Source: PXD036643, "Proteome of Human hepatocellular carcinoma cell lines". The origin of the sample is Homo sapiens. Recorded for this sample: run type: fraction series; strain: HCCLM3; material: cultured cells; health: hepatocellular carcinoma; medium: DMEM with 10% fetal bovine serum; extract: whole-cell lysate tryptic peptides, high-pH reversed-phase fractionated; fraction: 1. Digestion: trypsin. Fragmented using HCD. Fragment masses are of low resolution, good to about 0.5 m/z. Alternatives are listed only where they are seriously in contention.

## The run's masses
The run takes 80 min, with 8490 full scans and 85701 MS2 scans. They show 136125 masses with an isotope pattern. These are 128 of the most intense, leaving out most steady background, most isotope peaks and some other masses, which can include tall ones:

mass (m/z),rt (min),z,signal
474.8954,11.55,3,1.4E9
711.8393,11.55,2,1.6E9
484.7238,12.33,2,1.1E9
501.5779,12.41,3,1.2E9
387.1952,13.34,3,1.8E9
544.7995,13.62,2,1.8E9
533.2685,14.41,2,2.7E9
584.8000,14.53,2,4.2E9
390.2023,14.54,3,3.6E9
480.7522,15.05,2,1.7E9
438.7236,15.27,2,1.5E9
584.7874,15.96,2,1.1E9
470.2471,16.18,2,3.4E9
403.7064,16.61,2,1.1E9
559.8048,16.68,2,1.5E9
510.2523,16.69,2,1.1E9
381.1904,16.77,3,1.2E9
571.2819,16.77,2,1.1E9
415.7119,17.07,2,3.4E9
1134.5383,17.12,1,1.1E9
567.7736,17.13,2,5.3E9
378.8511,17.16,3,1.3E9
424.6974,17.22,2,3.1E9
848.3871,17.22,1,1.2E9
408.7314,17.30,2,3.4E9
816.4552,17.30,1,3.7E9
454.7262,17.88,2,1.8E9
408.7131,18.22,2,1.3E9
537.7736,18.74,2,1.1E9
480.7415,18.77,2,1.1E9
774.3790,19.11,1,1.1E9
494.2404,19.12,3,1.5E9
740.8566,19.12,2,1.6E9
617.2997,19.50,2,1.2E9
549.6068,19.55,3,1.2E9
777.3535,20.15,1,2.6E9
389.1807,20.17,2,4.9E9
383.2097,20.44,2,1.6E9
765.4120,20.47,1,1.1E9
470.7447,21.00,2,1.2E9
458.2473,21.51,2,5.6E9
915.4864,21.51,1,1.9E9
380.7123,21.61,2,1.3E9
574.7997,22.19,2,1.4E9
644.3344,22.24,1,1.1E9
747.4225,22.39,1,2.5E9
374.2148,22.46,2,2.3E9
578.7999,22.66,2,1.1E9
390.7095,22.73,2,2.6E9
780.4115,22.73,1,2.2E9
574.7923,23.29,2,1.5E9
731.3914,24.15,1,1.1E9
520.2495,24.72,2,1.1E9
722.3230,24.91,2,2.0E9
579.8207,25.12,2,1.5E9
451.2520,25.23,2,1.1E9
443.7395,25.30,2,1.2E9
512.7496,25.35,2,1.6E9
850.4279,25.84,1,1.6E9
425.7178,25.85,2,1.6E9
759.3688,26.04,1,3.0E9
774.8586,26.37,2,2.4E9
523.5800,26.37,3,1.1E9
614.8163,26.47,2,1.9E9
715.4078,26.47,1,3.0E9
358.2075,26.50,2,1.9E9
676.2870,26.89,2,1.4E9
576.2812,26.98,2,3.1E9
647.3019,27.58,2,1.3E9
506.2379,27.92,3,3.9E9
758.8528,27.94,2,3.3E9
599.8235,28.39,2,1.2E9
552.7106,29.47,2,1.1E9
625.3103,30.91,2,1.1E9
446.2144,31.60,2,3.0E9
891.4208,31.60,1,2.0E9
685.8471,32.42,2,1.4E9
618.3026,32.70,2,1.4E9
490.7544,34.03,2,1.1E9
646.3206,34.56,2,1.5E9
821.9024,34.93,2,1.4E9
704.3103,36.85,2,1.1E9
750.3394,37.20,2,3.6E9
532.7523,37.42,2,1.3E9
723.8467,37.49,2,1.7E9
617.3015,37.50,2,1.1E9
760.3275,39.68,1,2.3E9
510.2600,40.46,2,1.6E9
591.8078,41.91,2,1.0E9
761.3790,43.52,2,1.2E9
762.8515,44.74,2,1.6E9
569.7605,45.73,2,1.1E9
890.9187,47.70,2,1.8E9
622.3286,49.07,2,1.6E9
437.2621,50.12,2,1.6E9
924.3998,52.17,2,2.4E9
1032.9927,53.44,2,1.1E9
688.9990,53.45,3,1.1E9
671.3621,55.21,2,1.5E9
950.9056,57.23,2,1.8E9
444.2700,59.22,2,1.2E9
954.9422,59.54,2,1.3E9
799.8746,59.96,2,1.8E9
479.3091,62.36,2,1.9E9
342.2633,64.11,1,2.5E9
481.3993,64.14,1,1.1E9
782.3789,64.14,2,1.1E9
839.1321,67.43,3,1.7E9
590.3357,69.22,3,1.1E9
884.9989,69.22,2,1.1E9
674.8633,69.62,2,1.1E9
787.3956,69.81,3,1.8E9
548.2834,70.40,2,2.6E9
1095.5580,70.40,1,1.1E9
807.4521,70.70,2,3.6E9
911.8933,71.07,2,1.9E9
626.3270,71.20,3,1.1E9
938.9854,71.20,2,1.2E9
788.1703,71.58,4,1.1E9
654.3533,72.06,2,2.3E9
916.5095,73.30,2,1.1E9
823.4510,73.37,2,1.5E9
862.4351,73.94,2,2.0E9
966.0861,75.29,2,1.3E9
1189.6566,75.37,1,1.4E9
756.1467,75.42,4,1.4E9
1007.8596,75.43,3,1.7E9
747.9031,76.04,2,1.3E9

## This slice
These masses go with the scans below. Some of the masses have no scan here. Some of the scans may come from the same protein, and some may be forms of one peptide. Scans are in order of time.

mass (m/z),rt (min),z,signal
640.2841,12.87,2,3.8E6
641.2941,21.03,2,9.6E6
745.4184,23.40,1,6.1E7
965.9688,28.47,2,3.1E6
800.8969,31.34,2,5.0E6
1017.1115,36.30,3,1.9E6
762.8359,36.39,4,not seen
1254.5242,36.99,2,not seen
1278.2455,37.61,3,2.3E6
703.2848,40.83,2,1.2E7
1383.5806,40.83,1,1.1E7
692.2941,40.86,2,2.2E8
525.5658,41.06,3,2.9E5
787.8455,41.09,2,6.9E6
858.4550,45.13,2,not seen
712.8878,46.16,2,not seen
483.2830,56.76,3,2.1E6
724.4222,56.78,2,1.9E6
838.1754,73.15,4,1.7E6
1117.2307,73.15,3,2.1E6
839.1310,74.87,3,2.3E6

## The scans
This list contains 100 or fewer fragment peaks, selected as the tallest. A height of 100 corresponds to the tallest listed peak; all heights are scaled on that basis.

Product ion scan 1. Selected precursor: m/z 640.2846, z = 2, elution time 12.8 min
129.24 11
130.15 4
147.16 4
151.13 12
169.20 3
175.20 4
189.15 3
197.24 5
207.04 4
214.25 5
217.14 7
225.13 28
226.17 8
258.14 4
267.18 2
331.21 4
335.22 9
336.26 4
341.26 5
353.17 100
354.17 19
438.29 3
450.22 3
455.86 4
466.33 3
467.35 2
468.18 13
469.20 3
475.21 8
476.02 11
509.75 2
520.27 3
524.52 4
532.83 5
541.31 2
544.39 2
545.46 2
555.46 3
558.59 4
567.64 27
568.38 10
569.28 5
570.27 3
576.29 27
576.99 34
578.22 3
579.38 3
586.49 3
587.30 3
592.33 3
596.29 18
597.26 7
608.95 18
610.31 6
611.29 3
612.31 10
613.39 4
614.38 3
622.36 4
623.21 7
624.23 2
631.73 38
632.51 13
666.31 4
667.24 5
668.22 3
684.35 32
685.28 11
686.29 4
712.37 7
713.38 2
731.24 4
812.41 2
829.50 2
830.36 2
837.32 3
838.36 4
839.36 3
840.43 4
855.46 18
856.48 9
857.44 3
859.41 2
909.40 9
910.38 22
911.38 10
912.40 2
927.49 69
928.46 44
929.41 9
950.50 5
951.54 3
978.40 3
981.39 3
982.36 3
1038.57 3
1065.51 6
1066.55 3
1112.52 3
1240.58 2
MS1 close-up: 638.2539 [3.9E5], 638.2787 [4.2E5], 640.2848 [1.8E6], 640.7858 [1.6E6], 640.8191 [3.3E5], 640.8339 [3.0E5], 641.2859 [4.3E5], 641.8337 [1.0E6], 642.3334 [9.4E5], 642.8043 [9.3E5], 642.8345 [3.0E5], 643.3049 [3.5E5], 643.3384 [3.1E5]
Interpreted peaks:
  175.20 y1
  812.41 y6
  927.49 y7
  576.29 y9 2+
  353.17 b3
  468.18 b4
  909.40 y7-H2O
  910.38 y7-NH3
  335.22 b3-H2O
  450.22 b4-H2O
  950.50 b8-H2O
  631.73 p-H2O 2+
  354.17 b3 13C
  469.20 b4 13C
  911.38 y7-NH3 13C
  928.46 y7 13C
  951.54 b8-H2O 13C
Candidates:
1) QSHDLEEEHR - 60%
2) QHSDLEEEHR - 15%
Two adjacent residues could be the other way round.

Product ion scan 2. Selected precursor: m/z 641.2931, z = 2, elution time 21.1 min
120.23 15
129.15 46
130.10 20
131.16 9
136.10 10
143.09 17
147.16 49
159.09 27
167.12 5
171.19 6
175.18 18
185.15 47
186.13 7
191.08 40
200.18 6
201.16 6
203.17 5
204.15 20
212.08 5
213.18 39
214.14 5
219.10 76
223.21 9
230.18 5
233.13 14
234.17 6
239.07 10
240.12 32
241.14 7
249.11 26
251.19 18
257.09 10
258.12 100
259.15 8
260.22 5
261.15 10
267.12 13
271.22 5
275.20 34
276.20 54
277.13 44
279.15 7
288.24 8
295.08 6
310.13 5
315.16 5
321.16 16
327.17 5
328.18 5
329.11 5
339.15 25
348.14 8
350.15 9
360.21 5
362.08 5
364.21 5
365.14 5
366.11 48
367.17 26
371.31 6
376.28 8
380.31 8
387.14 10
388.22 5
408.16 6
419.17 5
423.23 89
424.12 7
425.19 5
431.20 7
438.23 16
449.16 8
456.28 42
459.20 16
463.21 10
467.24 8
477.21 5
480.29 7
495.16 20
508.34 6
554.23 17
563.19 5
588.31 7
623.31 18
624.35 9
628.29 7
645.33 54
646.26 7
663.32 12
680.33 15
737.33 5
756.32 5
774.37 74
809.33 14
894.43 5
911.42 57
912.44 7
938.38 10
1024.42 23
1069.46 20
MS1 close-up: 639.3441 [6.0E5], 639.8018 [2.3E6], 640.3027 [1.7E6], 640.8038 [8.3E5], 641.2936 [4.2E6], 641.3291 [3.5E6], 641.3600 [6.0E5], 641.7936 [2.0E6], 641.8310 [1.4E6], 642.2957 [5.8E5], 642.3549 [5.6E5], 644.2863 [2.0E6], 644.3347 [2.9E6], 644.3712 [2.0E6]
Interpreted peaks:
  147.16 y1
  275.20 y2
  376.28 y3
  463.21 y4
  623.31 y5
  680.33 y6
  809.33 y7
  938.38 y8
  1069.46 y9
  213.18 b2
  129.15 y1-H2O
  257.09 y2-H2O
  663.32 y6-NH3
  185.15 a2
  624.35 y5 13C
Candidates:
1) IVMEEGC[Carbamidomethyl]STQK - 99%
Source protein: DNA-directed RNA polymerase I subunit RPA2 (POLR1B, Q9H9Y6)

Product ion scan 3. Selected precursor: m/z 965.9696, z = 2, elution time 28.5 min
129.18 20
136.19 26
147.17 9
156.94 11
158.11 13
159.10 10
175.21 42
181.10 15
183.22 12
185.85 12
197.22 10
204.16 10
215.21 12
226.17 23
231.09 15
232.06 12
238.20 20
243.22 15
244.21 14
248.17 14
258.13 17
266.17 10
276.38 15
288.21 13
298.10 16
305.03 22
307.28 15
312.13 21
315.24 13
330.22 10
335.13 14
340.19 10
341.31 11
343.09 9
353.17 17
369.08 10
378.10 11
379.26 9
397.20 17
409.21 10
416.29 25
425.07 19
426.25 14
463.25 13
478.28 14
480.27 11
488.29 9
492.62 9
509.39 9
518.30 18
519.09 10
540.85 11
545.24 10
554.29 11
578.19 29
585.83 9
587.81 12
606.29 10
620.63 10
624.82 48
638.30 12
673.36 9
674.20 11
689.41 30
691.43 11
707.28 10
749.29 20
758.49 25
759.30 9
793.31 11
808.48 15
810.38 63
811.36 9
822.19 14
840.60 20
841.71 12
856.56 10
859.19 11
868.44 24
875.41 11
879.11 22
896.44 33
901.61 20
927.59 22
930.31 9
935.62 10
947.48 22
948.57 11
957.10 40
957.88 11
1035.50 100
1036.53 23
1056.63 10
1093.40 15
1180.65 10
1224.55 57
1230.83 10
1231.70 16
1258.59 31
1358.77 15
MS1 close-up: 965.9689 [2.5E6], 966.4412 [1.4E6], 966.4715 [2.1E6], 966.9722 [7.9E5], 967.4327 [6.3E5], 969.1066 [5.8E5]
Interpreted peaks:
  175.21 y1
  288.21 y2
  416.29 y3
  545.24 y4
  673.36 y5
  810.38 y6
  1035.50 y8
  518.30 y8 2+
  624.82 y10 2+
  689.41 y11 2+
  183.22 b2
  312.13 b3
  425.07 b4
  554.29 b5
  896.44 b8
  1258.59 b11
  158.11 y1-NH3
  397.20 a4
  957.10 p-H2O 2+
  811.36 y6 13C
  1036.53 y8 13C
Candidates:
1) [Gln->pyro-Glu]-QAELEEGRPQHQEQLR - 99%
Source protein: Golgi integral membrane protein 4 (GOLIM4, O00461)

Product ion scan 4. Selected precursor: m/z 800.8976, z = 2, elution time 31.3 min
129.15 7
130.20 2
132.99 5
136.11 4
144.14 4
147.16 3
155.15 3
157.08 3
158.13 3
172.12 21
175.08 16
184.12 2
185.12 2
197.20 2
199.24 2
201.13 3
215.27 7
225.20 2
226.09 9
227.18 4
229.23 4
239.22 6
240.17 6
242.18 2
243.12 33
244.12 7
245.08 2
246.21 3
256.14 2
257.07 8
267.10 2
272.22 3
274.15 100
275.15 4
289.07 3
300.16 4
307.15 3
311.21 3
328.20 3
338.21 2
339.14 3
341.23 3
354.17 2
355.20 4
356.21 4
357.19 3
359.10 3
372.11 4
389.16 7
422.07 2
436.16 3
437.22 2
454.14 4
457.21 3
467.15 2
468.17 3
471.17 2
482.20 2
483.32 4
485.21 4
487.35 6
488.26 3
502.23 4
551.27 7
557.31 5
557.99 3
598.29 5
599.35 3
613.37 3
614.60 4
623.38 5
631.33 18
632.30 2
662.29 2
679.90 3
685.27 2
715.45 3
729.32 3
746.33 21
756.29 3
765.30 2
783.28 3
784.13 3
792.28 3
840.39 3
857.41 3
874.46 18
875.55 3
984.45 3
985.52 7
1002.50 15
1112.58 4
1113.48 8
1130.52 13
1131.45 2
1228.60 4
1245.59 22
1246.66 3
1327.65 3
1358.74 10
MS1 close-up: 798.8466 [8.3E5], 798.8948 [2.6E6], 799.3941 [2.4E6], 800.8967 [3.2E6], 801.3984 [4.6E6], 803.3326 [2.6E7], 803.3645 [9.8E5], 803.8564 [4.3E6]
Interpreted peaks:
  175.08 y1
  274.15 y2
  389.16 y3
  502.23 y4
  631.33 y5
  746.33 y6
  874.46 y7
  1002.50 y8
  1130.52 y9
  1245.59 y10
  1358.74 y11
  172.12 b2
  243.12 b3
  356.21 b4
  471.17 b5
  1327.65 b12
  157.08 y1-H2O
  256.14 y2-H2O
  257.07 y2-NH3
  485.21 y4-NH3
  613.37 y5-H2O
  729.32 y6-NH3
  857.41 y7-NH3
  984.45 y8-H2O
  985.52 y8-NH3
  1112.58 y9-H2O
  1228.60 y10-NH3
  226.09 b3-NH3
  338.21 b4-H2O
  339.14 b4-NH3
  454.14 b5-NH3
  144.14 a2
  328.20 a4
  632.30 y5 13C
  875.55 y7 13C
  1131.45 y9 13C
  1246.66 y10 13C
Candidates:
1) NGALDQQKDELDVR - 99%
Source protein: Nucleoprotein TPR (TPR, P12270)

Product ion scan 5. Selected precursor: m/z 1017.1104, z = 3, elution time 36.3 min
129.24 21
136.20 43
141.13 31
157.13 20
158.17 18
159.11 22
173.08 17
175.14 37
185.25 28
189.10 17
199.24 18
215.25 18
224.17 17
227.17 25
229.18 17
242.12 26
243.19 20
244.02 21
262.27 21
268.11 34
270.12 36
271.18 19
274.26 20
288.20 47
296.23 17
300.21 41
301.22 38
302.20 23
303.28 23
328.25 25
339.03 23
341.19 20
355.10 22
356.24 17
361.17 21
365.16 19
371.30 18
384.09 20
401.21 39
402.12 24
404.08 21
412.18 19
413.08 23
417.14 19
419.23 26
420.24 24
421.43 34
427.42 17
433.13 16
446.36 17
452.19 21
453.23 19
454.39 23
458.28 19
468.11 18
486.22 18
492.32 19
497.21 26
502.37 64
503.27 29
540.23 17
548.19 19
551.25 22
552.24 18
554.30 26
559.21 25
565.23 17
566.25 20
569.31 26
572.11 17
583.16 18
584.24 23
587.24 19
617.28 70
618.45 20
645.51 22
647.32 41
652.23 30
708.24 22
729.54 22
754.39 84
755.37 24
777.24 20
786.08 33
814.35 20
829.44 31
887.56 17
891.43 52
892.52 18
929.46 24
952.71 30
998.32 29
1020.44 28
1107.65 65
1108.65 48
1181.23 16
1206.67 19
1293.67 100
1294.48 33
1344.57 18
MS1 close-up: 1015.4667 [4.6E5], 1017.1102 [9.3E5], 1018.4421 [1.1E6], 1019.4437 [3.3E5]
Interpreted peaks:
  175.14 y1
  288.20 y2
  401.21 y3
  502.37 y4
  617.28 y5
  754.39 y6
  891.43 y7
  446.36 y7 2+
  1020.44 y8
  1107.65 y9
  554.30 y9 2+
  1206.67 y10
  1293.67 y11
  647.32 y11 2+
  786.08 y13 2+
  829.44 y14 2+
  929.46 y16 2+
  1181.23 y21 2+
  159.11 b2
  157.13 y1-H2O
  270.12 b3-H2O or y2-H2O
  136.20 imm. Y
  503.27 y4 13C
  618.45 y5 13C
  755.37 y6 13C
  892.52 y7 13C
  1108.65 y9 13C
  1294.48 y11 13C
Candidates:
1) GTEPSTDGETSEAESNYSVSEHHDTILR with an M+1 precursor - 85%
Source protein: Deoxynucleotidyltransferase terminal-interacting protein 2 (DNTTIP2, Q5QJE6)

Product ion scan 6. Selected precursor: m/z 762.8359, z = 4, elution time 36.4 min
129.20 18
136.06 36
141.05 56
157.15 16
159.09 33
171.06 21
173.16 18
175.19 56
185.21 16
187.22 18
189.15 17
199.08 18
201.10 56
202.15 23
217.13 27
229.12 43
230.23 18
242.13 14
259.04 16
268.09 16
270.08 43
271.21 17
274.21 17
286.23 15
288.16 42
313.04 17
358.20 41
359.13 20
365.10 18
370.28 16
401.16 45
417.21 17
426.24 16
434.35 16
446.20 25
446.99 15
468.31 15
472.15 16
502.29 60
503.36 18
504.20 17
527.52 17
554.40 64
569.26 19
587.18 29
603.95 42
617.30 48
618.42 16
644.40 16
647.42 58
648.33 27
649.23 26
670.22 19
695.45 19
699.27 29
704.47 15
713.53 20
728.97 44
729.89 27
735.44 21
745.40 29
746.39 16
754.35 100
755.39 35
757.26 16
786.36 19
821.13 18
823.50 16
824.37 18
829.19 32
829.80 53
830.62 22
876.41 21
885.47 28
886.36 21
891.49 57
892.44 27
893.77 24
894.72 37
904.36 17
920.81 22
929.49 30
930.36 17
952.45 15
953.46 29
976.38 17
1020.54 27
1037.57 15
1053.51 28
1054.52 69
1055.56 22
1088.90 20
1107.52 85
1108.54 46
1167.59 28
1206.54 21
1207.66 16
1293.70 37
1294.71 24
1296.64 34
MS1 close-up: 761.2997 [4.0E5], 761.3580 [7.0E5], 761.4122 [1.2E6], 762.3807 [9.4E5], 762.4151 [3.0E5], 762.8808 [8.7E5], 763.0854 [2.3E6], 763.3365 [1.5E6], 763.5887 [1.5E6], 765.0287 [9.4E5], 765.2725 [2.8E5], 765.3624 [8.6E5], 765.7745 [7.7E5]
Interpreted peaks:
  175.19 y1
  288.16 y2
  401.16 y3
  201.10 y3 2+
  502.29 y4
  617.30 y5
  754.35 y6
  891.49 y7
  446.20 y7 2+
  1020.54 y8
  1107.52 y9
  554.40 y9 2+
  1206.54 y10
  603.95 y10 2+
  1293.70 y11
  647.42 y11 2+
  728.97 y12 2+
  829.80 y14 2+
  929.49 y16 2+
  1037.57 y18 2+
  159.09 b2
  472.15 b5
  745.40 b8
  141.05 b2-H2O
  670.22 b7-H2O
  270.08 b3-H2O or y2-H2O
  136.06 imm. Y
  503.36 y4 13C
  618.42 y5 13C
  746.39 b8 13C
  755.39 y6 13C
  892.44 y7 13C
  1108.54 y9 13C
  1207.66 y10 13C
  1294.71 y11 13C
Candidates:
1) GTEPSTDGETSEAESNYSVSEHHDTILR - 99%
Source protein: Deoxynucleotidyltransferase terminal-interacting protein 2 (DNTTIP2, Q5QJE6)

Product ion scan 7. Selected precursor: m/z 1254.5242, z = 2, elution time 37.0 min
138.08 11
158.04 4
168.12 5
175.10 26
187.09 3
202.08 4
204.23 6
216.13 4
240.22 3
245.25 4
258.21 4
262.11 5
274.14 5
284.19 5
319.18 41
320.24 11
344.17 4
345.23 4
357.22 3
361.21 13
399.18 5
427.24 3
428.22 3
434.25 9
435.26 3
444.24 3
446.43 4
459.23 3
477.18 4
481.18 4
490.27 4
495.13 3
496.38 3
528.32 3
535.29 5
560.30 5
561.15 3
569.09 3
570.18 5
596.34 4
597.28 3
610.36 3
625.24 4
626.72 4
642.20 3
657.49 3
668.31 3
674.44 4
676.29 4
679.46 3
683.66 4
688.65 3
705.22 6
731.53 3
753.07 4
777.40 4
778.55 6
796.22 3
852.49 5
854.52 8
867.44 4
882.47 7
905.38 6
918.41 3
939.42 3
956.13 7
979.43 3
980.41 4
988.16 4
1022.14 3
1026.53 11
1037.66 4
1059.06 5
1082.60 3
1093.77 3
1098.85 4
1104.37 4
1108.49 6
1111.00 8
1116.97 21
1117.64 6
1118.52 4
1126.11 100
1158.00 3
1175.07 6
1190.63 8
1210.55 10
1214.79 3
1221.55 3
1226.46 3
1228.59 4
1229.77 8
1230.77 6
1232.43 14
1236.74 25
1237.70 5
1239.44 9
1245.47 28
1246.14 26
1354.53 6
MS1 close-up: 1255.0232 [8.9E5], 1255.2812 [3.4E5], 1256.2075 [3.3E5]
Interpreted peaks:
  175.10 y1
  262.11 y2
  361.21 y3
  490.27 y4
  705.22 y6
  852.49 y7
  1026.53 y9
  1226.46 y11
  1126.11 y22 2+
  258.21 b3
  674.44 b7
  882.47 b9
  344.17 y3-NH3
  1116.97 y22-H2O 2+
  240.22 b3-H2O
  570.18 b6-NH3
  1245.47 p-H2O 2+
Candidates:
1) AADSQNSGEGNTGAAESSFSQEVSR, carrying a sodium ion in place of a proton (+21.982 Da) at an undetermined site - 90%
Source protein: Nucleoprotein TPR (TPR, P12270)

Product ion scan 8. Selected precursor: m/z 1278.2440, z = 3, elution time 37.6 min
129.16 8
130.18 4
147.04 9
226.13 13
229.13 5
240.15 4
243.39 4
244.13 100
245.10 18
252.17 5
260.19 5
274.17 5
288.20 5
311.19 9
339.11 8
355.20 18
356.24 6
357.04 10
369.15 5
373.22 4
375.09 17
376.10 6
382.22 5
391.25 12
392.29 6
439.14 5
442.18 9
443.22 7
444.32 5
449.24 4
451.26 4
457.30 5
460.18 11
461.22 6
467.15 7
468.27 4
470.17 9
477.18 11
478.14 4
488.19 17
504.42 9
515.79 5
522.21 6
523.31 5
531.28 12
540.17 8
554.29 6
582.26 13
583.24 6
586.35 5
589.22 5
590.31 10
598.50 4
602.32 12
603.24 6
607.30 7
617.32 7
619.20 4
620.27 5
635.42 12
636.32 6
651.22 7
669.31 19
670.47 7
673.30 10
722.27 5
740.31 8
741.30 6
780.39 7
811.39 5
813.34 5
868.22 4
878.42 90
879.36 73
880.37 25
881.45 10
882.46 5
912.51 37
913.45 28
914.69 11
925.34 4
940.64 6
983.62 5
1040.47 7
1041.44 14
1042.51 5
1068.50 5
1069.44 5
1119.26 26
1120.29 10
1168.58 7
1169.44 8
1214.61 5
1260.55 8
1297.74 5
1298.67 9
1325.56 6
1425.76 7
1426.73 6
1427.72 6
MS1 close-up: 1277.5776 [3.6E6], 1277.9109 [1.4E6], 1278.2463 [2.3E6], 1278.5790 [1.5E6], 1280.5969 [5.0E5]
Interpreted peaks: no assignments
Candidates: unknown

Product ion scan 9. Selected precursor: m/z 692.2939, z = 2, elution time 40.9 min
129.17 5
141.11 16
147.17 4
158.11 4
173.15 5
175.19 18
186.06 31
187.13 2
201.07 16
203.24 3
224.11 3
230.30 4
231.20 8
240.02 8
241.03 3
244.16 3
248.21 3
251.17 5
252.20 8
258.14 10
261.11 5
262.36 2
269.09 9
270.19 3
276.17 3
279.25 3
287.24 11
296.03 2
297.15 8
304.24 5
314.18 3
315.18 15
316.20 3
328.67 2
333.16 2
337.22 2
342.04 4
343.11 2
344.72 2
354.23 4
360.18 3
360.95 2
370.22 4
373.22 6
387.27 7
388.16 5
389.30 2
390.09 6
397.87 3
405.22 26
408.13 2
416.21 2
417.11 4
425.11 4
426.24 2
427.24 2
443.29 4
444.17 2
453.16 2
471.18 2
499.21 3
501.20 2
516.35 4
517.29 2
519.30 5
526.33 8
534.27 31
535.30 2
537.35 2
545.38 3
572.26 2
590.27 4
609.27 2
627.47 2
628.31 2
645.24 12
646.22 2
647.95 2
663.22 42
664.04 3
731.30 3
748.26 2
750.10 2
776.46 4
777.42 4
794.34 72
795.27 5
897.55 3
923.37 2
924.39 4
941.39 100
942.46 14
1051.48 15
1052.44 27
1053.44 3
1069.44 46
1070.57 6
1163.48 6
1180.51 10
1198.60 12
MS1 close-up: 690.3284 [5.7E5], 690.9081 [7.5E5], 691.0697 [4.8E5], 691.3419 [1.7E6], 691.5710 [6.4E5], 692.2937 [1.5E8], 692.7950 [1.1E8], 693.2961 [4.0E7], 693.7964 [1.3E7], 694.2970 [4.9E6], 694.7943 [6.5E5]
Interpreted peaks:
  175.19 y1
  304.24 y2
  405.22 y3
  534.27 y4
  663.22 y5
  794.34 y6
  941.39 y7
  471.18 y7 2+
  1069.44 y8
  1198.60 y9
  186.06 b3
  315.18 b4
  443.29 b5
  590.27 b6
  387.27 y3-H2O
  645.24 y5-H2O
  923.37 y7-H2O
  924.39 y7-NH3
  1051.48 y8-H2O
  526.33 y8-H2O 2+
  1180.51 y9-H2O
  297.15 b4-H2O
  425.11 b5-H2O
  572.26 b6-H2O
  287.24 a4 or y2-NH3
  1052.44 y8-NH3 or a10
  664.04 y5 13C
  795.27 y6 13C
  942.46 y7 13C
  1070.57 y8 13C
Candidates:
1) GGAEQFMEETER - 99%
Source protein: T-complex protein 1 subunit eta (CCT7, Q99832)

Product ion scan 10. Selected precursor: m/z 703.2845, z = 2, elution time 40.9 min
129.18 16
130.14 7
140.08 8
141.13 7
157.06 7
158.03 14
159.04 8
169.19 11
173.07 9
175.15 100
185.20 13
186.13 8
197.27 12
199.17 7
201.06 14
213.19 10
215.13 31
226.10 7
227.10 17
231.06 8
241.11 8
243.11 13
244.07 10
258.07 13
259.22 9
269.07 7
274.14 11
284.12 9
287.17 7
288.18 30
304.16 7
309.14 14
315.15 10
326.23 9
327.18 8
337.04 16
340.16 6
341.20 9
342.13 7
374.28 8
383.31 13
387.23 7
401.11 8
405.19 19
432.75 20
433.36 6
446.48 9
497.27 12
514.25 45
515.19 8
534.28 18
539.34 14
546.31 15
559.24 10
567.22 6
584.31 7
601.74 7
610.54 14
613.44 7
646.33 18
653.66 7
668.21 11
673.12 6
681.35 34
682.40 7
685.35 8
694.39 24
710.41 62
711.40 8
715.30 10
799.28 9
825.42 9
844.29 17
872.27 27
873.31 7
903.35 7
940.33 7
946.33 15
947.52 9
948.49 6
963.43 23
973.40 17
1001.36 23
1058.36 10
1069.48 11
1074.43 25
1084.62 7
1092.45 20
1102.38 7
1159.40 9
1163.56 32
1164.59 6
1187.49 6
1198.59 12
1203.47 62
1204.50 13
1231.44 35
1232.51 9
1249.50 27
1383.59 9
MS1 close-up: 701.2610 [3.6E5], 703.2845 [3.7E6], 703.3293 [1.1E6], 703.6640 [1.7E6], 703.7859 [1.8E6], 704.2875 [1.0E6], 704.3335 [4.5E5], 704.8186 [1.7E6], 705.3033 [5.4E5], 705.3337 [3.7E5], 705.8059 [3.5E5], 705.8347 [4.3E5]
Interpreted peaks: no assignments
Candidates: unidentified

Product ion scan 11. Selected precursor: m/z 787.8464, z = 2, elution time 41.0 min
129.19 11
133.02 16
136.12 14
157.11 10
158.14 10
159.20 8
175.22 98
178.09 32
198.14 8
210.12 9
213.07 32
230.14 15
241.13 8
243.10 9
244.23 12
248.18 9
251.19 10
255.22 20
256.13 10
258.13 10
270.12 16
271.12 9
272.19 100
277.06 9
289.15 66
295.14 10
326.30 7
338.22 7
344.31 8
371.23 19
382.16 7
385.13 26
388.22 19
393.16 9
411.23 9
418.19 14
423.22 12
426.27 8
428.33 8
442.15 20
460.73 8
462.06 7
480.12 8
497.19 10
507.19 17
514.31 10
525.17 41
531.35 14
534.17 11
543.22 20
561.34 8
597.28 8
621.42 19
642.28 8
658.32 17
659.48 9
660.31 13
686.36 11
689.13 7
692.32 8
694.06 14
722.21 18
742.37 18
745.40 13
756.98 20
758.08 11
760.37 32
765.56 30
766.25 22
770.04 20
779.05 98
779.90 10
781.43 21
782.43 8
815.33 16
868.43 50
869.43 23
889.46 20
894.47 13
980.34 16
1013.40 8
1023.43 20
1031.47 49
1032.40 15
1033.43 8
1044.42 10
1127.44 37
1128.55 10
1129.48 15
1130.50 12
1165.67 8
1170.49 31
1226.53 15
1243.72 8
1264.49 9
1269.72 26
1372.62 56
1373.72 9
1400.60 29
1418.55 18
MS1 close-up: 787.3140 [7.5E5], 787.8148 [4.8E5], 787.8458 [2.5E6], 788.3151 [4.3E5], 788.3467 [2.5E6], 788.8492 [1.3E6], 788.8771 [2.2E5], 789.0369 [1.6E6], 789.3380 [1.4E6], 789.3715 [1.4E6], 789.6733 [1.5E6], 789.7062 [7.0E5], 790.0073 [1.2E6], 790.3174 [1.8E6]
Interpreted peaks:
  175.22 y1
  418.19 y4
  531.35 y5
  760.37 y7
  889.46 y8
  289.15 b2
  388.22 b3
  686.36 b5
  815.33 b6
  1044.42 b8
  1400.60 b12
  157.11 y1-H2O
  158.14 y1-NH3
  344.31 y3-NH3
  514.31 y5-NH3
  642.28 y6-NH3
  742.37 y7-H2O
  1023.43 y9-NH3
  1170.49 y10-NH3
  272.19 b2-NH3
  371.23 b3-NH3
  133.02 a1
  507.19 a4
  658.32 a5
  1129.48 a9
  779.05 p-H2O 2+
Candidates:
1) C[Carbamidomethyl]QVFEETQIGGER plus a sodium ion in place of a proton (+21.982 Da), site not determined - 90%
Source protein: T-complex protein 1 subunit eta (CCT7, Q99832)

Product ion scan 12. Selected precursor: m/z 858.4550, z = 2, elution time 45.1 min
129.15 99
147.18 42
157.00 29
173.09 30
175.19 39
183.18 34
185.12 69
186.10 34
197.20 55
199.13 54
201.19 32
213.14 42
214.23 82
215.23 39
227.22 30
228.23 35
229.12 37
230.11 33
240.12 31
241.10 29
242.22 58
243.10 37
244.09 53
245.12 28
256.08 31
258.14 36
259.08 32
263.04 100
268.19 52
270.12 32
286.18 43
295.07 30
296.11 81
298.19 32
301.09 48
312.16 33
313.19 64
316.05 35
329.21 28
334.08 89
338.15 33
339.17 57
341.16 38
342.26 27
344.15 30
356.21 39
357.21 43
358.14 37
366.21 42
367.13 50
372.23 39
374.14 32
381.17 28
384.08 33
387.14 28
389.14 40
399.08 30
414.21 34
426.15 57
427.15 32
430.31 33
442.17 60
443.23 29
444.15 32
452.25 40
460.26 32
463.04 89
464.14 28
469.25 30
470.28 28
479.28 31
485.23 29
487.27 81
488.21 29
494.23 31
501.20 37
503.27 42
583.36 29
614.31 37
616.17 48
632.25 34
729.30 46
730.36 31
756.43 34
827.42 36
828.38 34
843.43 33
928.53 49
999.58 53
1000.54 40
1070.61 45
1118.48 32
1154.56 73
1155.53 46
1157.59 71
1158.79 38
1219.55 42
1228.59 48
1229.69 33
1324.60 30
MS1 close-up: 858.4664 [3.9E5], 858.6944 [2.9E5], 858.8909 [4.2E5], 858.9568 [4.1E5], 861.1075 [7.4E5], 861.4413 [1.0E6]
Interpreted peaks:
  147.18 y1
  374.14 y3
  503.27 y4
  632.25 y5
  1118.48 y9
  1219.55 y10
  242.22 b2
  313.19 b3
  384.08 b4
  129.15 y1-H2O
  485.23 y4-H2O
  366.21 b4-H2O
  479.28 b5-H2O
  1324.60 b12-H2O
  214.23 a2
  469.25 a5
Candidates:
1) QLAALTLEDEEEVKK - 99%
Source protein: 1-phosphatidylinositol 4,5-bisphosphate phosphodiesterase beta-1 (PLCB1, Q9NQ66)

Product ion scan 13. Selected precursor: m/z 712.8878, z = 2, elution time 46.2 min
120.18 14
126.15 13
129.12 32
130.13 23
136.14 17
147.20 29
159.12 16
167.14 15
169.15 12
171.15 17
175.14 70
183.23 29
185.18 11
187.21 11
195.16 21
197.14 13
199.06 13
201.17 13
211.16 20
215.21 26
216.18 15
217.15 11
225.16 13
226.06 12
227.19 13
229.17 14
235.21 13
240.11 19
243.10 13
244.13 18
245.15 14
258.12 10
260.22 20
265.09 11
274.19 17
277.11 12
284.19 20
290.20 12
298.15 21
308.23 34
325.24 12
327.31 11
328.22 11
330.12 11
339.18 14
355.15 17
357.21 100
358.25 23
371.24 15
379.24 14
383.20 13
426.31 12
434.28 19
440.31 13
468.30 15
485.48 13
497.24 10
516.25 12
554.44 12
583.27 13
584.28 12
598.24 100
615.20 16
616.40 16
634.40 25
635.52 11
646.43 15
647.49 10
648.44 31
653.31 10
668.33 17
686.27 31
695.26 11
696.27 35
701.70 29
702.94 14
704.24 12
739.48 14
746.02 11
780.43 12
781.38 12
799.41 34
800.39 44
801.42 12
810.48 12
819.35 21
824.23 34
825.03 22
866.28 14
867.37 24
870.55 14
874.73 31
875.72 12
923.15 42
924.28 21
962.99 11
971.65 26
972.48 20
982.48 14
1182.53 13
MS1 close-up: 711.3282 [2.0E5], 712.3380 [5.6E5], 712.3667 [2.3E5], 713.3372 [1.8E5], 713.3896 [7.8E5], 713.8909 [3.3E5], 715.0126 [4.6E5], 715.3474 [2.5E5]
Interpreted peaks:
  147.20 y1
  260.22 y2
  357.21 y3
  739.48 y7
  810.48 y8
  171.15 b2
  308.23 b3
  468.30 b4
  615.20 b5
  686.27 b6
  870.55 b8
  129.12 y1-H2O
  339.18 y3-H2O
  290.20 b3-H2O
  668.33 b6-H2O
  440.31 a4
  120.18 imm. F
  358.25 y3 13C
Candidates:
1) LGHC[Carbamidomethyl]FAPSVVPLK - 99%
Source protein: Ras GTPase-activating-like protein IQGAP3 (IQGAP3, Q86VI3)

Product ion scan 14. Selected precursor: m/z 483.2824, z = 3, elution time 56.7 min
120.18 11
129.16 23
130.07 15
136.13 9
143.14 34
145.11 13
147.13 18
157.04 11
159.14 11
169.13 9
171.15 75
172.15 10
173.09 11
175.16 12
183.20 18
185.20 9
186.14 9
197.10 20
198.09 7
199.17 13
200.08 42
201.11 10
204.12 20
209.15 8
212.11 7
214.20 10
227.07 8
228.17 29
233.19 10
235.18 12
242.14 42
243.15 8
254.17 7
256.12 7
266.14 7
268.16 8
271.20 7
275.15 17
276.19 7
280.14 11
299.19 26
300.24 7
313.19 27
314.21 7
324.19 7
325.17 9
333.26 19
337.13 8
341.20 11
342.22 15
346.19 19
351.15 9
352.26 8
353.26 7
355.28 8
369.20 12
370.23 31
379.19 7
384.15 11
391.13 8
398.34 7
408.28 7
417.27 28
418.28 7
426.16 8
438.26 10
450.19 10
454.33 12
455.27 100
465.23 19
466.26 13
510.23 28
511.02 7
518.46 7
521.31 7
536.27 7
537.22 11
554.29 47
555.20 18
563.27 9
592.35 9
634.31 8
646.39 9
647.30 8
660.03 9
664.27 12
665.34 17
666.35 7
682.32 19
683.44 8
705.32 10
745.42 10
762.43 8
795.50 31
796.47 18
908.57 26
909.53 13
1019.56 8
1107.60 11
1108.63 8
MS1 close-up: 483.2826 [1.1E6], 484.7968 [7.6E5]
Interpreted peaks:
  147.13 y1
  204.12 y2
  275.15 y3
  346.19 y4
  417.27 y5
  209.15 y5 2+
  554.29 y6
  682.32 y7
  795.50 y8
  398.34 y8 2+
  908.57 y9
  1107.60 y11
  370.23 y11 3+
  171.15 b2
  242.14 b3
  341.20 b4
  129.16 y1-H2O
  186.14 y2-H2O
  536.27 y6-H2O
  143.14 a2
  214.20 a3
  313.19 a4
  418.28 y5 13C
  555.20 y6 13C
  683.44 y7 13C
  796.47 y8 13C
  909.53 y9 13C
  1108.63 y11 13C
Candidates:
1) LGAVAQLLQHAAAGK - 99%
Source protein: Ras GTPase-activating-like protein IQGAP3 (IQGAP3, Q86VI3)

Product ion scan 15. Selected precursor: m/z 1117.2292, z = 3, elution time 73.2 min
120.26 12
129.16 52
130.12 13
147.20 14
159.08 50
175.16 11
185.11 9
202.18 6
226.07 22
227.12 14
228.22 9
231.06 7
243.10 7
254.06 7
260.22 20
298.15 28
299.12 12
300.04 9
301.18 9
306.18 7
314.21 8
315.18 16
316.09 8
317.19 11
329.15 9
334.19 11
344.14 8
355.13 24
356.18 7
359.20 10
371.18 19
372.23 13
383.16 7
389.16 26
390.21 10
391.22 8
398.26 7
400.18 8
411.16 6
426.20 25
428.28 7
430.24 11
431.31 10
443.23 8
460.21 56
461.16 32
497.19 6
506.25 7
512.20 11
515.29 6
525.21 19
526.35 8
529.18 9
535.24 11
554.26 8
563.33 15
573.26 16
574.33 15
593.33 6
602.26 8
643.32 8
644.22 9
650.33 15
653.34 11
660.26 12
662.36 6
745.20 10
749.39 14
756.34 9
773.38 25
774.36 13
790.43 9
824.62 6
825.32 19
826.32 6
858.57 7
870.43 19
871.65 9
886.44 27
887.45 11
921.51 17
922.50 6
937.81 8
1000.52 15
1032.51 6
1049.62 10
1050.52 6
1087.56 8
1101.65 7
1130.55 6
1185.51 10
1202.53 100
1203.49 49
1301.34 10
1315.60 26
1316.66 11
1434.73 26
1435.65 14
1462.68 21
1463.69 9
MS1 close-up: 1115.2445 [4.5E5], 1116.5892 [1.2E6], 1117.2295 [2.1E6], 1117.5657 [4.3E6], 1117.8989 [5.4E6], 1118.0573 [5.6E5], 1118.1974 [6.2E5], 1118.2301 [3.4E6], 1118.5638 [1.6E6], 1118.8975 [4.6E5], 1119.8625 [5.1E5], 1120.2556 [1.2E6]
Interpreted peaks:
  147.20 y1
  260.22 y2
  359.20 y3
  506.25 y4
  593.33 y5
  650.33 y6
  749.39 y7
  921.51 y9
  1049.62 y10
  400.18 b3
  529.18 b4
  660.26 b5
  773.38 b6
  886.44 b7
  1000.52 b8
  1087.56 b9
  1202.53 b10
  1315.60 b11
  1462.68 b12
  1101.65 b18 2+
  1301.34 b22 2+
  129.16 y1-H2O
  1032.51 y10-NH3
  1130.55 y11-H2O
  383.16 b3-NH3
  512.20 b4-NH3
  643.32 b5-NH3
  756.34 b6-NH3
  1185.51 b10-NH3
  1434.73 a12
  159.08 imm. W
  774.36 b6 13C
  887.45 b7 13C
  922.50 y9 13C
  1050.52 y10 13C
  1203.49 b10 13C
  1316.66 b11 13C
  1463.69 b12 13C
Candidates:
1) NREEMLLNSDIFWKPQEAVQGDVGSFVLK - 99%
Source protein: 2-hydroxyacyl-CoA lyase 2 (ILVBL, A1L0T0)

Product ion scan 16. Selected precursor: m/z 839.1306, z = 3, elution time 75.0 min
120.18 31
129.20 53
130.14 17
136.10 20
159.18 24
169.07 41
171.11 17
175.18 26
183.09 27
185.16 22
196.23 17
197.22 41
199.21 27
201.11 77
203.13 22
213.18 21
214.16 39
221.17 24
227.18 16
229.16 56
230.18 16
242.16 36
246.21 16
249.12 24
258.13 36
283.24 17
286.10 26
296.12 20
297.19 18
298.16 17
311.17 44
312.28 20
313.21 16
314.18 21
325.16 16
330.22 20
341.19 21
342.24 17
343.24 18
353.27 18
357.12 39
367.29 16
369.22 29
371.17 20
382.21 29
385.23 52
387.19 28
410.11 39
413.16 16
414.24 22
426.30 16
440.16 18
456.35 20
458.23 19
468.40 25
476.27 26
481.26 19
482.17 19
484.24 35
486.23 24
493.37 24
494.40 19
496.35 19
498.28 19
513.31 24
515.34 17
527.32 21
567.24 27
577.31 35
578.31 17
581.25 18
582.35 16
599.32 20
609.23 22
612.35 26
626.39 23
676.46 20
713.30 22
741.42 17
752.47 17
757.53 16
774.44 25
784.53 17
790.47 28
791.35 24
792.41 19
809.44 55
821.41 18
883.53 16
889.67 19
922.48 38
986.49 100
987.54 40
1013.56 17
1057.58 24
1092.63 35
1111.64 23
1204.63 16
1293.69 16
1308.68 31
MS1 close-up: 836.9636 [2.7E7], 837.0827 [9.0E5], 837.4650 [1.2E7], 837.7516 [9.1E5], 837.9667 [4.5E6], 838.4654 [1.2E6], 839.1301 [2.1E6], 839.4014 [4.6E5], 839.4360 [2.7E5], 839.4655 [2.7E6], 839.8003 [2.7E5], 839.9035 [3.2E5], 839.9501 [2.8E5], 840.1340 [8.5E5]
Interpreted peaks:
  246.21 y2
  476.27 y4
  577.31 y5
  676.46 y6
  790.47 y7
  986.49 y9
  1057.58 y10
  1204.63 y11
  752.47 y14 2+
  229.16 b2
  330.22 b3
  387.19 b4
  486.23 b5
  599.32 b6
  1111.64 b11
  129.20 y1-H2O
  369.22 b4-H2O
  1293.69 b13-H2O
  201.11 a2
  458.23 y4-H2O or a5
  120.18 imm. F
  578.31 y5 13C
  987.54 y9 13C
Candidates:
1) VETGVLKPGMVVTFAPVNVTTEVK - 90%
Source protein: Elongation factor 1-alpha 1 (EEF1A1, P68104) (or a close relative)

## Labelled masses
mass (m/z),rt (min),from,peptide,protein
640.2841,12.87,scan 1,QSHDLEEEHR (uncertain),-
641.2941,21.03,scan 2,IVMEEGC[Carbamidomethyl]STQK,POLR1B
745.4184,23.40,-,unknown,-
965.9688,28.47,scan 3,[Gln->pyro-Glu]-QAELEEGRPQHQEQLR,GOLIM4
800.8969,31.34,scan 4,NGALDQQKDELDVR,TPR
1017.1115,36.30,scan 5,GTEPSTDGETSEAESNYSVSEHHDTILR with an M+1 precursor,DNTTIP2
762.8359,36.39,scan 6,GTEPSTDGETSEAESNYSVSEHHDTILR,DNTTIP2
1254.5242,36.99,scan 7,AADSQNSGEGNTGAAESSFSQEVSR with a sodium ion in place of a proton (+21.982 Da) (unlocalised),TPR
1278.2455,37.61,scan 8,unknown,-
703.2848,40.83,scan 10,unknown,-
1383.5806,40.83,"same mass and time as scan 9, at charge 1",GGAEQFMEETER,CCT7
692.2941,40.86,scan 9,GGAEQFMEETER,CCT7
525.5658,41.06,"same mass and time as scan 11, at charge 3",C[Carbamidomethyl]QVFEETQIGGER with a sodium ion in place of a proton (+21.982 Da); the site is not settled,CCT7
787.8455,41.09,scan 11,C[Carbamidomethyl]QVFEETQIGGER with a sodium ion in place of a proton (+21.982 Da); the site is not settled,CCT7
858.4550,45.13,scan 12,QLAALTLEDEEEVKK,PLCB1
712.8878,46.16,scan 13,LGHC[Carbamidomethyl]FAPSVVPLK,IQGAP3
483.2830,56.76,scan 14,LGAVAQLLQHAAAGK,IQGAP3
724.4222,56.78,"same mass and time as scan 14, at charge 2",LGAVAQLLQHAAAGK,IQGAP3
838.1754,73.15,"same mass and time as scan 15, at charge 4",NREEMLLNSDIFWKPQEAVQGDVGSFVLK,ILVBL
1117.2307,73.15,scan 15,NREEMLLNSDIFWKPQEAVQGDVGSFVLK,ILVBL
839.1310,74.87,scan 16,VETGVLKPGMVVTFAPVNVTTEVK,EEF1A1 (or a close relative)

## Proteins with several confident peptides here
- Scans 4 and 7: 2 peptides of Nucleoprotein TPR (TPR, P12270). These scans cover residues 1585-1598 and 2031-2055 of its 2363 residues.
- Scans 9 and 11: 2 peptides of T-complex protein 1 subunit eta (CCT7, Q99832). These scans cover residues 345-357 and 376-387 of its 543 residues.
- Scans 13 and 14: 2 peptides of Ras GTPase-activating-like protein IQGAP3 (IQGAP3, Q86VI3). These scans cover residues 71-83 and 1209-1223 of its 1631 residues.